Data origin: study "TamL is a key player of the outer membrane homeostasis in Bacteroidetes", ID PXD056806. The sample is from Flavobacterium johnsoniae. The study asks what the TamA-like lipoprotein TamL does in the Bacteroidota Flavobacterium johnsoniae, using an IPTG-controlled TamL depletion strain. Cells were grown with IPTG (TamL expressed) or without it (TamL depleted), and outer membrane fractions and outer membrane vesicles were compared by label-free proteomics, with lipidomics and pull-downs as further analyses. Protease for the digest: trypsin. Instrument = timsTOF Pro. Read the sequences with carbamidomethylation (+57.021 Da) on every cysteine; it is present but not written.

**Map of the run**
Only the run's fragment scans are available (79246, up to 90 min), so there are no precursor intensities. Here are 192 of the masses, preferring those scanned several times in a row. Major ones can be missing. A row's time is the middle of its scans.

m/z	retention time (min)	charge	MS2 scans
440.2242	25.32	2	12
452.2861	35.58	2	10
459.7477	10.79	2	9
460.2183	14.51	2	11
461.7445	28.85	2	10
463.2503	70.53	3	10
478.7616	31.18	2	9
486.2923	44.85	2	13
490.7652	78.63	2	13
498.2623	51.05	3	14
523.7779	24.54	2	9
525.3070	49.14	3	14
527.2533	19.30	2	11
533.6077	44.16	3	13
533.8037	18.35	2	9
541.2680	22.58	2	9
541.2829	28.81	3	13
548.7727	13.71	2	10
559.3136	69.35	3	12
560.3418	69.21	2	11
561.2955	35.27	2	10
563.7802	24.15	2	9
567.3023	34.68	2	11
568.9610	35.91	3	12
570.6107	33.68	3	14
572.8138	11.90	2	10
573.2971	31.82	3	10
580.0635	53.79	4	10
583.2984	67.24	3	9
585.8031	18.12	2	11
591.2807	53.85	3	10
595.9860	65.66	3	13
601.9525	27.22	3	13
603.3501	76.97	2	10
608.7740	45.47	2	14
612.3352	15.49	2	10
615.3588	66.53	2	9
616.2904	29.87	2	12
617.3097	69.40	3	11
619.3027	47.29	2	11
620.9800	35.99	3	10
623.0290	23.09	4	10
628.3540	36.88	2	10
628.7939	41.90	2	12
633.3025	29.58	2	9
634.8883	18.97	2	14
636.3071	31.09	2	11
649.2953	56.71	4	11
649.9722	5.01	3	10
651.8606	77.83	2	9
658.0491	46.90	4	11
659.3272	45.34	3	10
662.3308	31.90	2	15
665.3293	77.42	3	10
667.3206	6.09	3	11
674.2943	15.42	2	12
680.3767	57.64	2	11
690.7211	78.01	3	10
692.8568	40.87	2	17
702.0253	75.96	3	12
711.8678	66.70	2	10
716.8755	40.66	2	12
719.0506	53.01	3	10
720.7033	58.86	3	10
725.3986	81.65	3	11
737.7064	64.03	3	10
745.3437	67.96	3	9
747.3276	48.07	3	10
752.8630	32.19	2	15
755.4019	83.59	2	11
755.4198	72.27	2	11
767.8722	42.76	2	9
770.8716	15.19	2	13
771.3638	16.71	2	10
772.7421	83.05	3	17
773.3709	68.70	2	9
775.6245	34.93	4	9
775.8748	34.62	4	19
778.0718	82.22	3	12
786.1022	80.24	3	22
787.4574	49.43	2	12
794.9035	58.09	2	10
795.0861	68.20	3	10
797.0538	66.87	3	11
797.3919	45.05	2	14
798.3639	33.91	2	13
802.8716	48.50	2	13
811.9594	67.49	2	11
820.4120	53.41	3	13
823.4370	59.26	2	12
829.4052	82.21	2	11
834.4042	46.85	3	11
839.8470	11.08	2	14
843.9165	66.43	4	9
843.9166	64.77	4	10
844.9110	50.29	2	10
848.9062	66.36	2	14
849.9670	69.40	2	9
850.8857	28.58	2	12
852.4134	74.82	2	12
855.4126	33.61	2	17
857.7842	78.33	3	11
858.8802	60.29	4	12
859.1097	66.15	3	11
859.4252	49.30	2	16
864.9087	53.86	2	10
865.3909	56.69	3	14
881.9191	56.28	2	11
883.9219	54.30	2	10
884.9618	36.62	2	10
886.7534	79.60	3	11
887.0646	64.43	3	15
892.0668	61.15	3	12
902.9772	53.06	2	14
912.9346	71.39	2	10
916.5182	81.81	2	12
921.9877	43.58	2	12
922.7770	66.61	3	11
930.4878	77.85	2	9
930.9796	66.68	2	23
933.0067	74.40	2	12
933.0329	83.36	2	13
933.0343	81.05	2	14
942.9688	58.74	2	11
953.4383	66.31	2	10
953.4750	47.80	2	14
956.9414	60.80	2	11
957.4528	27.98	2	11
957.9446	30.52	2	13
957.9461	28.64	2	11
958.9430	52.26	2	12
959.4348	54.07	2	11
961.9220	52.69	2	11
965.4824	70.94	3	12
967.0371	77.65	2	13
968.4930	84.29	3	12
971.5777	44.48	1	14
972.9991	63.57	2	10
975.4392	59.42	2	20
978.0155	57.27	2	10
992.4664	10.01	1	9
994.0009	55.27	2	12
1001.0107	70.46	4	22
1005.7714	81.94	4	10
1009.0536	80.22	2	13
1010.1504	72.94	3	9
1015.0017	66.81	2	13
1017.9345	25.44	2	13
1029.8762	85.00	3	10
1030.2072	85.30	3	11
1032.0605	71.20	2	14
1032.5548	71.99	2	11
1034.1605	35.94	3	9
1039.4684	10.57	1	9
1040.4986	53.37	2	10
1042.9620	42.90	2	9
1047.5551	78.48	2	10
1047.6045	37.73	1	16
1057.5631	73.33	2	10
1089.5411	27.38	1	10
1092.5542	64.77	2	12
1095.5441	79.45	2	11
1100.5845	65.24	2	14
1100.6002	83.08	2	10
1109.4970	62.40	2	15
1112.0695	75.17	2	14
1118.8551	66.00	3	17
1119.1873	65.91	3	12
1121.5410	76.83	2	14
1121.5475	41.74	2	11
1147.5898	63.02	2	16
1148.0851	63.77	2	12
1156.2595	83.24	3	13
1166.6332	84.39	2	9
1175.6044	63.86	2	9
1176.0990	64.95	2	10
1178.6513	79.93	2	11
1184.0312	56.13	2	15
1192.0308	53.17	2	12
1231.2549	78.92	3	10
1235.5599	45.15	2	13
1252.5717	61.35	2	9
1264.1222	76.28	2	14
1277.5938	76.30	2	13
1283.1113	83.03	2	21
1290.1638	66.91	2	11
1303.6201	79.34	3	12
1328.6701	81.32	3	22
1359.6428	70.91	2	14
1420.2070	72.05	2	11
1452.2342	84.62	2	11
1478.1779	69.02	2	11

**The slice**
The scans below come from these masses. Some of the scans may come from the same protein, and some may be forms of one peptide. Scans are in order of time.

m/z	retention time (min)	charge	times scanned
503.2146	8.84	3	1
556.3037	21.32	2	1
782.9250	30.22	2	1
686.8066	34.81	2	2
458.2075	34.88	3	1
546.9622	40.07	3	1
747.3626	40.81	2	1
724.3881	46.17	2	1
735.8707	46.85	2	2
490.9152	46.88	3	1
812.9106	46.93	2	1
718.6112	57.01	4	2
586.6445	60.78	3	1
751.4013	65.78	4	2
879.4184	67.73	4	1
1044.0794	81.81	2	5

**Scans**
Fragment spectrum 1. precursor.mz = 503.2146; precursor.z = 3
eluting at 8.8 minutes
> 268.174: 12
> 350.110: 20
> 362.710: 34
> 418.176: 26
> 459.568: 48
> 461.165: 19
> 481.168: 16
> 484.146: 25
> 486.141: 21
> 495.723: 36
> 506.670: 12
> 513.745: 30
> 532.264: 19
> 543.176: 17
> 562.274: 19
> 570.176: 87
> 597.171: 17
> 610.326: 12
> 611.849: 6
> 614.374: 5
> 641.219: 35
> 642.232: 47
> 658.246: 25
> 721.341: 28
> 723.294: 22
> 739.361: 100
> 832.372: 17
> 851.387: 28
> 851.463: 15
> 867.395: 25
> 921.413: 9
Explained peaks: {"y5": 739.361, "b5": 570.176, "b6": 641.219, "y5-18": 721.341, "y7-17": 921.413, "b3-18": 350.110}
Assignment: HDDDSAQECFRK (0.90)
Source protein: Peptidoglycan hydrolase (Fjoh_1913, A5FIM2)

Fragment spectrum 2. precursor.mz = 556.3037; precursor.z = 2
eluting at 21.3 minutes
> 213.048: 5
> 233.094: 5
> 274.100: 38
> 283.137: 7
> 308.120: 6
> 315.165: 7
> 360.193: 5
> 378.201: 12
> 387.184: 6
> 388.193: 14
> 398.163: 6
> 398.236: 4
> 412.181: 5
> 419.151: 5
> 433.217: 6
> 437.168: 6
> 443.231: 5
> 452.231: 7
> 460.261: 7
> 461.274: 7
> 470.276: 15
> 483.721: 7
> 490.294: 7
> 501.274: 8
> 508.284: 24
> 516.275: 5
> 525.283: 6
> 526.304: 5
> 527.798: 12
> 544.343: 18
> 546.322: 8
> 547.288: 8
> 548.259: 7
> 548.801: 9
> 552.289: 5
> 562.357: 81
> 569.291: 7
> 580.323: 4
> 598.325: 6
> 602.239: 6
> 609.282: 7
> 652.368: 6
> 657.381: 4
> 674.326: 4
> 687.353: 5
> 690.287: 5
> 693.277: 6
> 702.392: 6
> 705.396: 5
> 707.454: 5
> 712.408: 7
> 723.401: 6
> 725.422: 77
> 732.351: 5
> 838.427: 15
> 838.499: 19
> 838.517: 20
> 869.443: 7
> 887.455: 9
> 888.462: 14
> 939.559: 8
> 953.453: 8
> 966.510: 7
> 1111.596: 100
Explained peaks: {"y5": 562.357, "y6": 725.422, "y7": 838.499, "y8": 939.559, "y8^2": 470.276, "y9^2": 527.798, "b3": 274.100, "b4": 387.184, "y5-18": 544.343, "y8-18^2": 461.274, "b7-18": 732.351, "precursor-18^2": 547.288, "precursor": 1111.596, "TLY-18 internal": 360.193, "TLY internal": 378.201}
Assignment: GDTLYSISKK (0.99)
Source protein: Peptidoglycan hydrolase (Fjoh_1913, A5FIM2)

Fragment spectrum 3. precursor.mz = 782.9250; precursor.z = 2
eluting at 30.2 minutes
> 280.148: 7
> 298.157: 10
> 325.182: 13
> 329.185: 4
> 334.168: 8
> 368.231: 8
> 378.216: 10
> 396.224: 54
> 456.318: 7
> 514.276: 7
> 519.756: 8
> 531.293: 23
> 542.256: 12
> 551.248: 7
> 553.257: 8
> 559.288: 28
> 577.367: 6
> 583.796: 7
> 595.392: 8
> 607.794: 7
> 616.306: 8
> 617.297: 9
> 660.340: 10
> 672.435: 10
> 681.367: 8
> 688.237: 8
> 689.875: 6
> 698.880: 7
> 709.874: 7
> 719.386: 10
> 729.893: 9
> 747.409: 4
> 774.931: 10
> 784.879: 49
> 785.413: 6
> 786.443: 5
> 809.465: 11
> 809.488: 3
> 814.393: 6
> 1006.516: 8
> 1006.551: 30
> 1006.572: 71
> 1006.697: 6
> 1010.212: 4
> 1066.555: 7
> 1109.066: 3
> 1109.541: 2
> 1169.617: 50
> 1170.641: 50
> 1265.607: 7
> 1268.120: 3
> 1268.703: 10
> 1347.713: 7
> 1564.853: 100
Explained peaks: {"y4": 456.318, "y9": 1006.572, "y11": 1268.703, "y12^2": 698.880, "y13^2": 747.409, "b4": 396.224, "b5": 559.288, "b10": 1109.541, "b12^2": 660.340, "b13^2": 709.874, "y12-18^2": 689.875, "b4-18": 378.216, "b5-17": 542.256, "a4": 368.231, "a5": 531.293, "precursor": 1564.853}
Assignment: APQVYPTSQHPIVK (0.99)
Source protein: Gliding motility protein GldG (gldG, Q93LN0)

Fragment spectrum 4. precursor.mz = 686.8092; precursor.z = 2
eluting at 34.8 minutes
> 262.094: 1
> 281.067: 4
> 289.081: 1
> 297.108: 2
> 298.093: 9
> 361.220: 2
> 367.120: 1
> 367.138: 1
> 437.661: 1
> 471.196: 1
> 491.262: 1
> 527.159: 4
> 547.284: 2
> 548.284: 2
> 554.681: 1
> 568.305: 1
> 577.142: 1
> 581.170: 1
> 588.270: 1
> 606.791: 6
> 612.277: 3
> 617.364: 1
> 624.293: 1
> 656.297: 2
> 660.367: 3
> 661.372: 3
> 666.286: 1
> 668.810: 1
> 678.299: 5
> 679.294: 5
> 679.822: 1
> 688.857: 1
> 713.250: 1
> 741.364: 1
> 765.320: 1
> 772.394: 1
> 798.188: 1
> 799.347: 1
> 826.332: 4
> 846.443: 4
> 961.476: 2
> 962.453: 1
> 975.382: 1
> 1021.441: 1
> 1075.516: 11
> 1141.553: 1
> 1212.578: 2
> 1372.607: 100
Explained peaks: {"y3": 361.220, "y5": 547.284, "y6": 660.367, "y7": 846.443, "y8": 961.476, "y9": 1075.516, "y10": 1212.578, "y10^2": 606.791, "b2": 298.093, "b5": 713.250, "b6": 826.332, "precursor-17^2": 678.299, "precursor": 1372.607, "HND internal": 367.138}
Assignment: CHNDWLGESVR (0.99)
Source protein: Peptidoglycan hydrolase (Fjoh_1913, A5FIM2)

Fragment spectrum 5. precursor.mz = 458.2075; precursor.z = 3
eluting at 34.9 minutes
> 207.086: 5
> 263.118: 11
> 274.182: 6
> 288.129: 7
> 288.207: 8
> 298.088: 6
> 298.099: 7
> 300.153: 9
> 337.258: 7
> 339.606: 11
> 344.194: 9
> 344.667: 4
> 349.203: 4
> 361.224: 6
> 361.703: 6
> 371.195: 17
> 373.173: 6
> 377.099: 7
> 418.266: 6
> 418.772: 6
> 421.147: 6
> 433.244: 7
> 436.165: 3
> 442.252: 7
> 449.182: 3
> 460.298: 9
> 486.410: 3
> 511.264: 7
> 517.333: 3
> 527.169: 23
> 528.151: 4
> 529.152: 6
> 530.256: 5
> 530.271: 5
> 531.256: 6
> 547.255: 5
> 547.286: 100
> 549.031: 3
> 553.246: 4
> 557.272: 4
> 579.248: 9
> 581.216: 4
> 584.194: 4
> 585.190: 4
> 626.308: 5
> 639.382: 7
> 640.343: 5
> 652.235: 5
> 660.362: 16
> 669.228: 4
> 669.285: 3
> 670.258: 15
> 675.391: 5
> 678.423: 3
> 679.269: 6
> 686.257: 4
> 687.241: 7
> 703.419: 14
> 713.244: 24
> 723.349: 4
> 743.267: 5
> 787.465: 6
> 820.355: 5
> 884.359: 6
The same neutral mass as scan 4, in a different charge state and at about the same time. Shared peaks include that scan's b2, b5, y3, y5 and y6.
Explained peaks: {"y2": 274.182, "y3": 361.224, "y5": 547.286, "y6": 660.362, "b2": 298.099, "b4": 527.169, "b5": 713.244, "y3-17": 344.194, "y5-17": 530.256, "GESV internal": 373.173}
Assignment: CHNDWLGESVR (0.99)
Source protein: Peptidoglycan hydrolase (Fjoh_1913, A5FIM2)

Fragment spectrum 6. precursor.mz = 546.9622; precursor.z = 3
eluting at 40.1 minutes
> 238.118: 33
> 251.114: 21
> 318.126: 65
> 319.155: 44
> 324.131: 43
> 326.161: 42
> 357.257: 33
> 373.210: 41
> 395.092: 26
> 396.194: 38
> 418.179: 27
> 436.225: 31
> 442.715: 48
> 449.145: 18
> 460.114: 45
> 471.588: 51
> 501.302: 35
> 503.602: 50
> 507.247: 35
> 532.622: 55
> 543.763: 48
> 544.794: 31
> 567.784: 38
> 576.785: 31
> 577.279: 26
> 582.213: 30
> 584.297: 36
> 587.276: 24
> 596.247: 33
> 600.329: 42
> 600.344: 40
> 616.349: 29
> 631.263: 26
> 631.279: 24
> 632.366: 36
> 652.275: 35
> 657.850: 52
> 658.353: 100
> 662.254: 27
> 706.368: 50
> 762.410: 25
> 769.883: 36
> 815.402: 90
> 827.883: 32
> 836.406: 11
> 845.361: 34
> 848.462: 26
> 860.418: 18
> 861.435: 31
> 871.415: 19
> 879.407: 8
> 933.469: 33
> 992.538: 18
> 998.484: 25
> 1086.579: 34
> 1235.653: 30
Explained peaks: {"y3": 357.257, "y5": 501.302, "y10": 1086.579, "y11^2": 600.329, "y12^2": 657.850, "y13^2": 706.368}
Assignment: INPDLVKDENGSPIK (0.90)
Source protein: Gliding motility protein GldG (gldG, Q93LN0)

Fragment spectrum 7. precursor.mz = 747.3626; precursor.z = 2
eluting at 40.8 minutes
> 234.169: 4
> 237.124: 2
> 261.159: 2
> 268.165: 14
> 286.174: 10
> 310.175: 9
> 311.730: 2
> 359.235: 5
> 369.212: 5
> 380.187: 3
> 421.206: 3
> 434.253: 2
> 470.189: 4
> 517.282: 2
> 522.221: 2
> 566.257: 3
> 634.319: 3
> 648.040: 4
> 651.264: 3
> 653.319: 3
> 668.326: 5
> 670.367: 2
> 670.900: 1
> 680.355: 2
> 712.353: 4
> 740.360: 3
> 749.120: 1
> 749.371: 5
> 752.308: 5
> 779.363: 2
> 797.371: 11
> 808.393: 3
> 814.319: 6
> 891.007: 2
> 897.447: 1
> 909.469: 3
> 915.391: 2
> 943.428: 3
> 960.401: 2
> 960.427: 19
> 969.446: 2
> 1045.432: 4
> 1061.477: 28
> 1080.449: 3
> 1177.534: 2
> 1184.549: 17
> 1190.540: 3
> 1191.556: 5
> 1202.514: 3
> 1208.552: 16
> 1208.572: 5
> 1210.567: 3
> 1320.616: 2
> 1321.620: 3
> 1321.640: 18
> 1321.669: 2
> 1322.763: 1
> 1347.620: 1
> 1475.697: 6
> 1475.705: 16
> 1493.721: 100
Explained peaks: {"y2": 310.175, "y5": 668.326, "y6": 797.371, "y7": 960.427, "y8": 1061.477, "y9": 1208.552, "y10": 1321.640, "b3": 286.174, "b10": 1184.549, "b11": 1347.620, "y4-18": 522.221, "y6-18": 779.363, "y9-18": 1190.540, "b3-18": 268.165, "b7-18": 808.393, "precursor": 1493.721, "YEK internal": 421.206}
Assignment: ATLFTYEKDDYK (0.99)
Source protein: Peptidoglycan hydrolase (Fjoh_1913, A5FIM2)

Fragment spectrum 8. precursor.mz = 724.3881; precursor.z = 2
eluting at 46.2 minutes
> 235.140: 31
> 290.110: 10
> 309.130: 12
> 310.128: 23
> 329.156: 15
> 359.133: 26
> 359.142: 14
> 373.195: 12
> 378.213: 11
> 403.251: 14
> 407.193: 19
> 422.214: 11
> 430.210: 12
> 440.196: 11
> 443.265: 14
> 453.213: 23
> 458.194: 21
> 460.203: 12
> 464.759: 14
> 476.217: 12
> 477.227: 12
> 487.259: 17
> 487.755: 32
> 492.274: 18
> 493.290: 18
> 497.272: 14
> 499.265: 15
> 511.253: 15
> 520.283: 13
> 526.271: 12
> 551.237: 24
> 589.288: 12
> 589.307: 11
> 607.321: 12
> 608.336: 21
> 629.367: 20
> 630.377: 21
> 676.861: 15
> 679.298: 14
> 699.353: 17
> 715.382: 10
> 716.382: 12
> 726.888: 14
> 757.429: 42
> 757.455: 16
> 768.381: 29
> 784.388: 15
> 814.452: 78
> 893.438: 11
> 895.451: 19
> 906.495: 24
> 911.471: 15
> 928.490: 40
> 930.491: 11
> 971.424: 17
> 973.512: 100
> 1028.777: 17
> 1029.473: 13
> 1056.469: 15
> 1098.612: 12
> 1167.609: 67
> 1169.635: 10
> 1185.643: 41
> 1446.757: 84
Explained peaks: {"y5": 629.367, "y6": 757.429, "y7": 814.452, "y8": 928.490, "y8^2": 464.759, "y10": 1098.612, "y11": 1185.643, "b4": 407.193, "b5": 520.283, "y4-17": 499.265, "y8-17": 911.471, "y11-18": 1167.609, "a2": 235.140, "precursor-18^2": 715.382}
Assignment: VYSGINGQLNNIR (0.99)
Source protein: Uncharacterized protein (SAMN05444388_102208, A0A1M5IQ77)

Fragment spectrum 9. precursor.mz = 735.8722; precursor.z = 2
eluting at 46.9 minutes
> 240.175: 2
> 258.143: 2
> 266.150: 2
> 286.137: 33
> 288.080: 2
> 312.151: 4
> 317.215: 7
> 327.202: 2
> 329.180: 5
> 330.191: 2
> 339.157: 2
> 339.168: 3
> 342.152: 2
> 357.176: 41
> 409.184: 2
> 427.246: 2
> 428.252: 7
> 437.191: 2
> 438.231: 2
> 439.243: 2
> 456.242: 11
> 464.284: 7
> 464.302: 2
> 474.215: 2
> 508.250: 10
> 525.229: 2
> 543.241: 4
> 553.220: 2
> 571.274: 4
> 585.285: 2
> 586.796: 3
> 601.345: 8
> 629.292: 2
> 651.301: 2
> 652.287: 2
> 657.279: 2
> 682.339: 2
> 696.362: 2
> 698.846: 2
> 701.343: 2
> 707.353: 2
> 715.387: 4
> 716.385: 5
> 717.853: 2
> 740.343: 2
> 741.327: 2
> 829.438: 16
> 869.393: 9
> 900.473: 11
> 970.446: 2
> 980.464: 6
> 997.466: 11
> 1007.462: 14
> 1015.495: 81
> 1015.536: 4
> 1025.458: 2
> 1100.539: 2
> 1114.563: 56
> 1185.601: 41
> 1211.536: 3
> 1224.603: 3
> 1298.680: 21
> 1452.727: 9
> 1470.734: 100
Explained peaks: {"y3": 317.215, "y4": 464.284, "y5": 601.345, "y6": 715.387, "y7": 829.438, "y8": 900.473, "y9": 1015.495, "y9^2": 508.250, "y10": 1114.563, "y11": 1185.601, "y12": 1298.680, "y13^2": 707.353, "b3": 286.137, "b4": 357.176, "b5": 456.242, "b6": 571.274, "b10": 1007.462, "b12": 1211.536, "y9-18": 997.466, "y13-17^2": 698.846, "b4-18": 339.168, "b5-18": 438.231, "a3": 258.143, "a4": 329.180, "a5": 428.252, "precursor": 1470.734, "HFG internal": 342.152, "ANNH internal": 437.191}
Assignment: GDLAVDANNHFGIK (0.99)
Source protein: Peptidoglycan hydrolase (Fjoh_1913, A5FIM2)

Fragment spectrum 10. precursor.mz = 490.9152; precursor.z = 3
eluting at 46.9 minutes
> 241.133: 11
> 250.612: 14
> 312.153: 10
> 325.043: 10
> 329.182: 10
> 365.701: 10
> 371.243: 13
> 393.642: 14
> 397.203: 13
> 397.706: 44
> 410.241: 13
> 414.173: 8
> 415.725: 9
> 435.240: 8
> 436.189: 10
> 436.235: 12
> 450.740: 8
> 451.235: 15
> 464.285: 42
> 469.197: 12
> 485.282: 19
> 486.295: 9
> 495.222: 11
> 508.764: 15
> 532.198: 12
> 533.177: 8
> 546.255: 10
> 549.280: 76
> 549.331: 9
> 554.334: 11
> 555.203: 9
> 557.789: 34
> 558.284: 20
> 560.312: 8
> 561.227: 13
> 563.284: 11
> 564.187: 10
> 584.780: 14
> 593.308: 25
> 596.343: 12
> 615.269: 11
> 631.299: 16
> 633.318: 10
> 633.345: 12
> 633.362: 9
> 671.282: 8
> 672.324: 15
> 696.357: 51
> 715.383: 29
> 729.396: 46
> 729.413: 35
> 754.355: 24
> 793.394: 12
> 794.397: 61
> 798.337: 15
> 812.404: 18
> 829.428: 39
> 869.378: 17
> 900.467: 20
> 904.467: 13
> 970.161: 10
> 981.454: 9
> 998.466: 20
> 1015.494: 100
The same neutral mass as scan 9, at another charge and at about the same time. The peaks in common include that scan's y4, y6, y7, y8 and y9.
Explained peaks: {"y4": 464.285, "y6": 715.383, "y7": 829.428, "y8": 900.467, "y8^2": 450.740, "y9": 1015.494, "y10^2": 557.789, "y11^2": 593.308, "y7-17": 812.404, "y9-17": 998.466, "y10-17^2": 549.280, "y11-17^2": 584.780, "b10-18^2": 495.222}
Assignment: GDLAVDANNHFGIK (0.99)
Source protein: Peptidoglycan hydrolase (Fjoh_1913, A5FIM2)

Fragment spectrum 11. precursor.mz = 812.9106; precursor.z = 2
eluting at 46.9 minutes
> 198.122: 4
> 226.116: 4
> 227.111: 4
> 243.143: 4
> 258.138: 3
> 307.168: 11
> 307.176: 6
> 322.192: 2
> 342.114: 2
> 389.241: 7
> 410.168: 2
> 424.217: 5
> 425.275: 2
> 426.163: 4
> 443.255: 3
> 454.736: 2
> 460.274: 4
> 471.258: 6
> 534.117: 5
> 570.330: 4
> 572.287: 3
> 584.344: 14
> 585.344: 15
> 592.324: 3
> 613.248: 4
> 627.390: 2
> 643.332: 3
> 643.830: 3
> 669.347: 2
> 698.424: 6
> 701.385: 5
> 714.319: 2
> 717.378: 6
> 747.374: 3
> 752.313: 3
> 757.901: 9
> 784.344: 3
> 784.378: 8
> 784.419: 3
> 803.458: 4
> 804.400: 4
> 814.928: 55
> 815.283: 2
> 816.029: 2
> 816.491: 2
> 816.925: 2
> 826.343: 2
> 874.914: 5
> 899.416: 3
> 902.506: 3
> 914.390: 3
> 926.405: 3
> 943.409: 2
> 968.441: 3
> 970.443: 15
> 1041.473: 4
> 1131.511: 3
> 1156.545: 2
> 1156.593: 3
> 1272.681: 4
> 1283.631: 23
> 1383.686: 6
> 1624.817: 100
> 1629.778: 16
Explained peaks: {"y2": 227.111, "y6": 669.347, "y7": 784.378, "y8": 899.416, "y9": 970.443, "y10": 1041.473, "y12": 1283.631, "b2": 243.143, "b4": 471.258, "b5": 584.344, "y14-17^2": 747.374, "b2-17": 226.116, "precursor-17^2": 804.400, "precursor": 1624.817}
Assignment: NKVEIAADDDTILAH (0.99)
Source protein: MFS transporter, DHA1 family, bicyclomycin/chloramphenicol resistance protein (SAMN05444388_110133, A0A1M5SUJ7)

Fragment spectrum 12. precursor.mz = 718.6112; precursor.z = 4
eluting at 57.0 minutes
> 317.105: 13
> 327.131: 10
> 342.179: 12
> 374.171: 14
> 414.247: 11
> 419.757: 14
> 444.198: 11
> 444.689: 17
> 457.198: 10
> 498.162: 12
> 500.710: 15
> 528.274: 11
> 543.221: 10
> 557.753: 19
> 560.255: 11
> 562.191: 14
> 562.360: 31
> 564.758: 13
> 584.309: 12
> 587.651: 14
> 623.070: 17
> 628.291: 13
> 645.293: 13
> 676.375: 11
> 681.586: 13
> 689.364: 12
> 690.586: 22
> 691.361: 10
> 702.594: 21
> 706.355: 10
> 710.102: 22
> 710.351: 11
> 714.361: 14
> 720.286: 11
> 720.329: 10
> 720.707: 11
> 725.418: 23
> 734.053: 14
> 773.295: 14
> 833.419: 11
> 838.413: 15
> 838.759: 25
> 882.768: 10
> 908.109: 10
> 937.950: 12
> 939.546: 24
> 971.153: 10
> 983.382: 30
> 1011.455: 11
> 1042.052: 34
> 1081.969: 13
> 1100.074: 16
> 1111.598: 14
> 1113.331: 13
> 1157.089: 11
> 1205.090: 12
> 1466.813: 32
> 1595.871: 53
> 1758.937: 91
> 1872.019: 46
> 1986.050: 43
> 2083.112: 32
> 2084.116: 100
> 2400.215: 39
Against scan 2, the neutral mass is about 1759.82 Da heavier. Recurring here: that scan's y5, y6 and y8.
Explained peaks: {"y5": 562.360, "y6": 725.418, "y7^2": 419.757, "y8": 939.546, "y10": 1111.598, "y13": 1466.813, "y14": 1595.871, "y15": 1758.937, "y16": 1872.019, "y17": 1986.050, "y18": 2083.112, "y18^2": 1042.052, "y22^3": 838.413, "b5": 560.255, "b5-17": 543.221, "b9-17": 983.382, "precursor-17^4": 714.361, "NDP internal": 327.131}
Assignment: INMNSNDPNLYEVQKGDTLYSISKK (0.99)
Source protein: Peptidoglycan hydrolase (Fjoh_1913, A5FIM2)

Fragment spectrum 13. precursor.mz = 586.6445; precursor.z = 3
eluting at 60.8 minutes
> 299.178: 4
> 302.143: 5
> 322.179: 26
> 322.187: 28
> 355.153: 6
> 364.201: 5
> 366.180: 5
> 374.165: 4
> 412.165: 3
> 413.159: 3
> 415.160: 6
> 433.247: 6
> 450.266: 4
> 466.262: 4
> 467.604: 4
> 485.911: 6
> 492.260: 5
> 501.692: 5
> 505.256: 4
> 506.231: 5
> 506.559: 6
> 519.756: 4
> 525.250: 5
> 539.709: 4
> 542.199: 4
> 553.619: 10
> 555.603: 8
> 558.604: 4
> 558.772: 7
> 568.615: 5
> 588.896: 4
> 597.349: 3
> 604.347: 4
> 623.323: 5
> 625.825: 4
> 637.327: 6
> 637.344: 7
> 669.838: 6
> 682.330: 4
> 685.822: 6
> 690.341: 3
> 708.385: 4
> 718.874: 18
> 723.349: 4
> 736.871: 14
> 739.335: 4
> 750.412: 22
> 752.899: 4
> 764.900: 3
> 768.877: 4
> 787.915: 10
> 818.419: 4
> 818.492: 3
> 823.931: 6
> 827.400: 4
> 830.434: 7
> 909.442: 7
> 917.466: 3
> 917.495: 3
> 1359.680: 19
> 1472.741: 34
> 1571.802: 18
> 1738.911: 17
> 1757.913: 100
Explained peaks: {"y2": 322.187, "y5": 637.327, "y6": 750.412, "y9^2": 558.772, "y11": 1359.680, "y12": 1472.741, "y12^2": 736.871, "y13": 1571.802, "y14^3": 553.619, "b13^2": 718.874, "y4-18": 506.231, "precursor": 1757.913}
Assignment: VSVLDKNHDLLSDFR (0.99)
Source protein: Uncharacterized protein (SAMN05444388_102208, A0A1M5IQ77)

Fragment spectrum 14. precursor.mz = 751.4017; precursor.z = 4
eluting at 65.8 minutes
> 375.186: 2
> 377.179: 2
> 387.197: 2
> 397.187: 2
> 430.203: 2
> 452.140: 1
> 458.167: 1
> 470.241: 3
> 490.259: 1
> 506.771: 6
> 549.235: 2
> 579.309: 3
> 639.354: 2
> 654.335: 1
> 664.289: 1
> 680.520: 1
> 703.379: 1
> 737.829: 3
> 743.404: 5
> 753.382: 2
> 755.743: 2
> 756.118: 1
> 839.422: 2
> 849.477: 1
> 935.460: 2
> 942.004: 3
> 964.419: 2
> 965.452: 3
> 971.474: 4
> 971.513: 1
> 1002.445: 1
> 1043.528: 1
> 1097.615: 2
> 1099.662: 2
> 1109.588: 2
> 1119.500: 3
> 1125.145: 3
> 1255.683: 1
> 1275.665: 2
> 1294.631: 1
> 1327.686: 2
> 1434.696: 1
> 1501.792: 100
Explained peaks: {"b15": 1501.792}
Assignment: NIMGASTTQKVIGSIQHLEYSIADAINK (0.60)
Source protein: Gliding motility protein GldG (gldG, Q93LN0), if the peptide is right

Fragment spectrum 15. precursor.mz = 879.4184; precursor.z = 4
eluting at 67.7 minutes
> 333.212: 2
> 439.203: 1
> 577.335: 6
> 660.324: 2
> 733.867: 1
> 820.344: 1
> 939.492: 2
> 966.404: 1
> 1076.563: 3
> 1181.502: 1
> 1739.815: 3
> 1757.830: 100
Explained peaks: none
Assignment: not identified

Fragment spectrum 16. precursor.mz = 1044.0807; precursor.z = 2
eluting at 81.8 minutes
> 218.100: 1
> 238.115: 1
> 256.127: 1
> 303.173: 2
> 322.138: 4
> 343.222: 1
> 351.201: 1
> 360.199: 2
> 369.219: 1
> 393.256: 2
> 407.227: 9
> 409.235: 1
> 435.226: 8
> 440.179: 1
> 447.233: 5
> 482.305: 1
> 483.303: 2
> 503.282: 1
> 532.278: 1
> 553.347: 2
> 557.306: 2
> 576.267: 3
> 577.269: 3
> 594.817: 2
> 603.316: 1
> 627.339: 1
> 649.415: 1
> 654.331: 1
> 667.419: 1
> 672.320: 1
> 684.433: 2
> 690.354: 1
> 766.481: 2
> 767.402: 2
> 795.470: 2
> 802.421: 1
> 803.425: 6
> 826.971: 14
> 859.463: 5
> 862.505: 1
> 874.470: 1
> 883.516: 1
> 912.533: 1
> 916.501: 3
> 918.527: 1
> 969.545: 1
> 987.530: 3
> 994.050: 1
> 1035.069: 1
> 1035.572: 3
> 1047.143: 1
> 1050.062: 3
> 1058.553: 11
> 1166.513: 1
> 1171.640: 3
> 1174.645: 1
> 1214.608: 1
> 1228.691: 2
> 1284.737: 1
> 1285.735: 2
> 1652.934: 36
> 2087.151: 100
Explained peaks: {"y3": 303.173, "y4": 360.199, "y5": 447.233, "y6": 576.267, "y9": 859.463, "y10": 987.530, "y11": 1058.553, "y12": 1171.640, "y13": 1284.737, "y17": 1652.934, "y17^2": 826.971, "y18^2": 883.516, "b3": 322.138, "b4": 435.226, "b5": 532.278, "b6": 603.316, "b7": 690.354, "b8": 803.425, "b9": 916.501, "b12": 1228.691, "b13": 1285.735, "y7-17": 672.320, "a4": 407.227, "precursor-18^2": 1035.069, "precursor-17^2": 1035.572, "precursor": 2087.151, "PAS internal": 256.127}
Assignment: TYGIPASIILAQGILESGAGR (0.99)
Source protein: Peptidoglycan hydrolase (Fjoh_1913, A5FIM2)

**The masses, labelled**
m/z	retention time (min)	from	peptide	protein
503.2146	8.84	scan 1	HDDDSAQECFRK	Peptidoglycan hydrolase (A5FIM2)
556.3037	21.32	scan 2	GDTLYSISKK	Peptidoglycan hydrolase (A5FIM2)
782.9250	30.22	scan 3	APQVYPTSQHPIVK	gldG
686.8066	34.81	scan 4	CHNDWLGESVR	Peptidoglycan hydrolase (A5FIM2)
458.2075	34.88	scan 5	CHNDWLGESVR	Peptidoglycan hydrolase (A5FIM2)
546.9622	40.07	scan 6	INPDLVKDENGSPIK	gldG
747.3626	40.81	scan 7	ATLFTYEKDDYK	Peptidoglycan hydrolase (A5FIM2)
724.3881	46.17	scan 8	VYSGINGQLNNIR	Uncharacterized protein (A0A1M5IQ77)
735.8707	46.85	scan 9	GDLAVDANNHFGIK	Peptidoglycan hydrolase (A5FIM2)
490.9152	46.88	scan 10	GDLAVDANNHFGIK	Peptidoglycan hydrolase (A5FIM2)
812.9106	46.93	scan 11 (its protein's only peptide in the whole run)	NKVEIAADDDTILAH	MFS transporter, DHA1 family, bicyclomycin/chloramphenicol resistance protein (A0A1M5SUJ7) (rests on one peptide)
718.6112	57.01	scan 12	INMNSNDPNLYEVQKGDTLYSISKK	Peptidoglycan hydrolase (A5FIM2)
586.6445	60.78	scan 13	VSVLDKNHDLLSDFR	Uncharacterized protein (A0A1M5IQ77)
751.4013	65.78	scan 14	NIMGASTTQKVIGSIQHLEYSIADAINK (uncertain)	gldG, if the peptide is right
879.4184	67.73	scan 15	unknown	-
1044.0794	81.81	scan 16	TYGIPASIILAQGILESGAGR	Peptidoglycan hydrolase (A5FIM2)

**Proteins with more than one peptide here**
- Scans 1, 2, 4, 5, 7, 9, 10, 12 and 16: 7 peptides of Peptidoglycan hydrolase (Fjoh_1913, A5FIM2). These scans cover residues 92-149, 171-182 and 246-270 of its 298 residues.
- Scans 3 and 6: 2 peptides of Gliding motility protein GldG (gldG, Q93LN0). These scans cover residues 313-327 and 347-360 of its 561 residues. Scan 14 may belong here too.
- Scans 8 and 13: 2 peptides of Uncharacterized protein (SAMN05444388_102208, A0A1M5IQ77). These scans cover residues 80-92 and 114-128 of its 323 residues.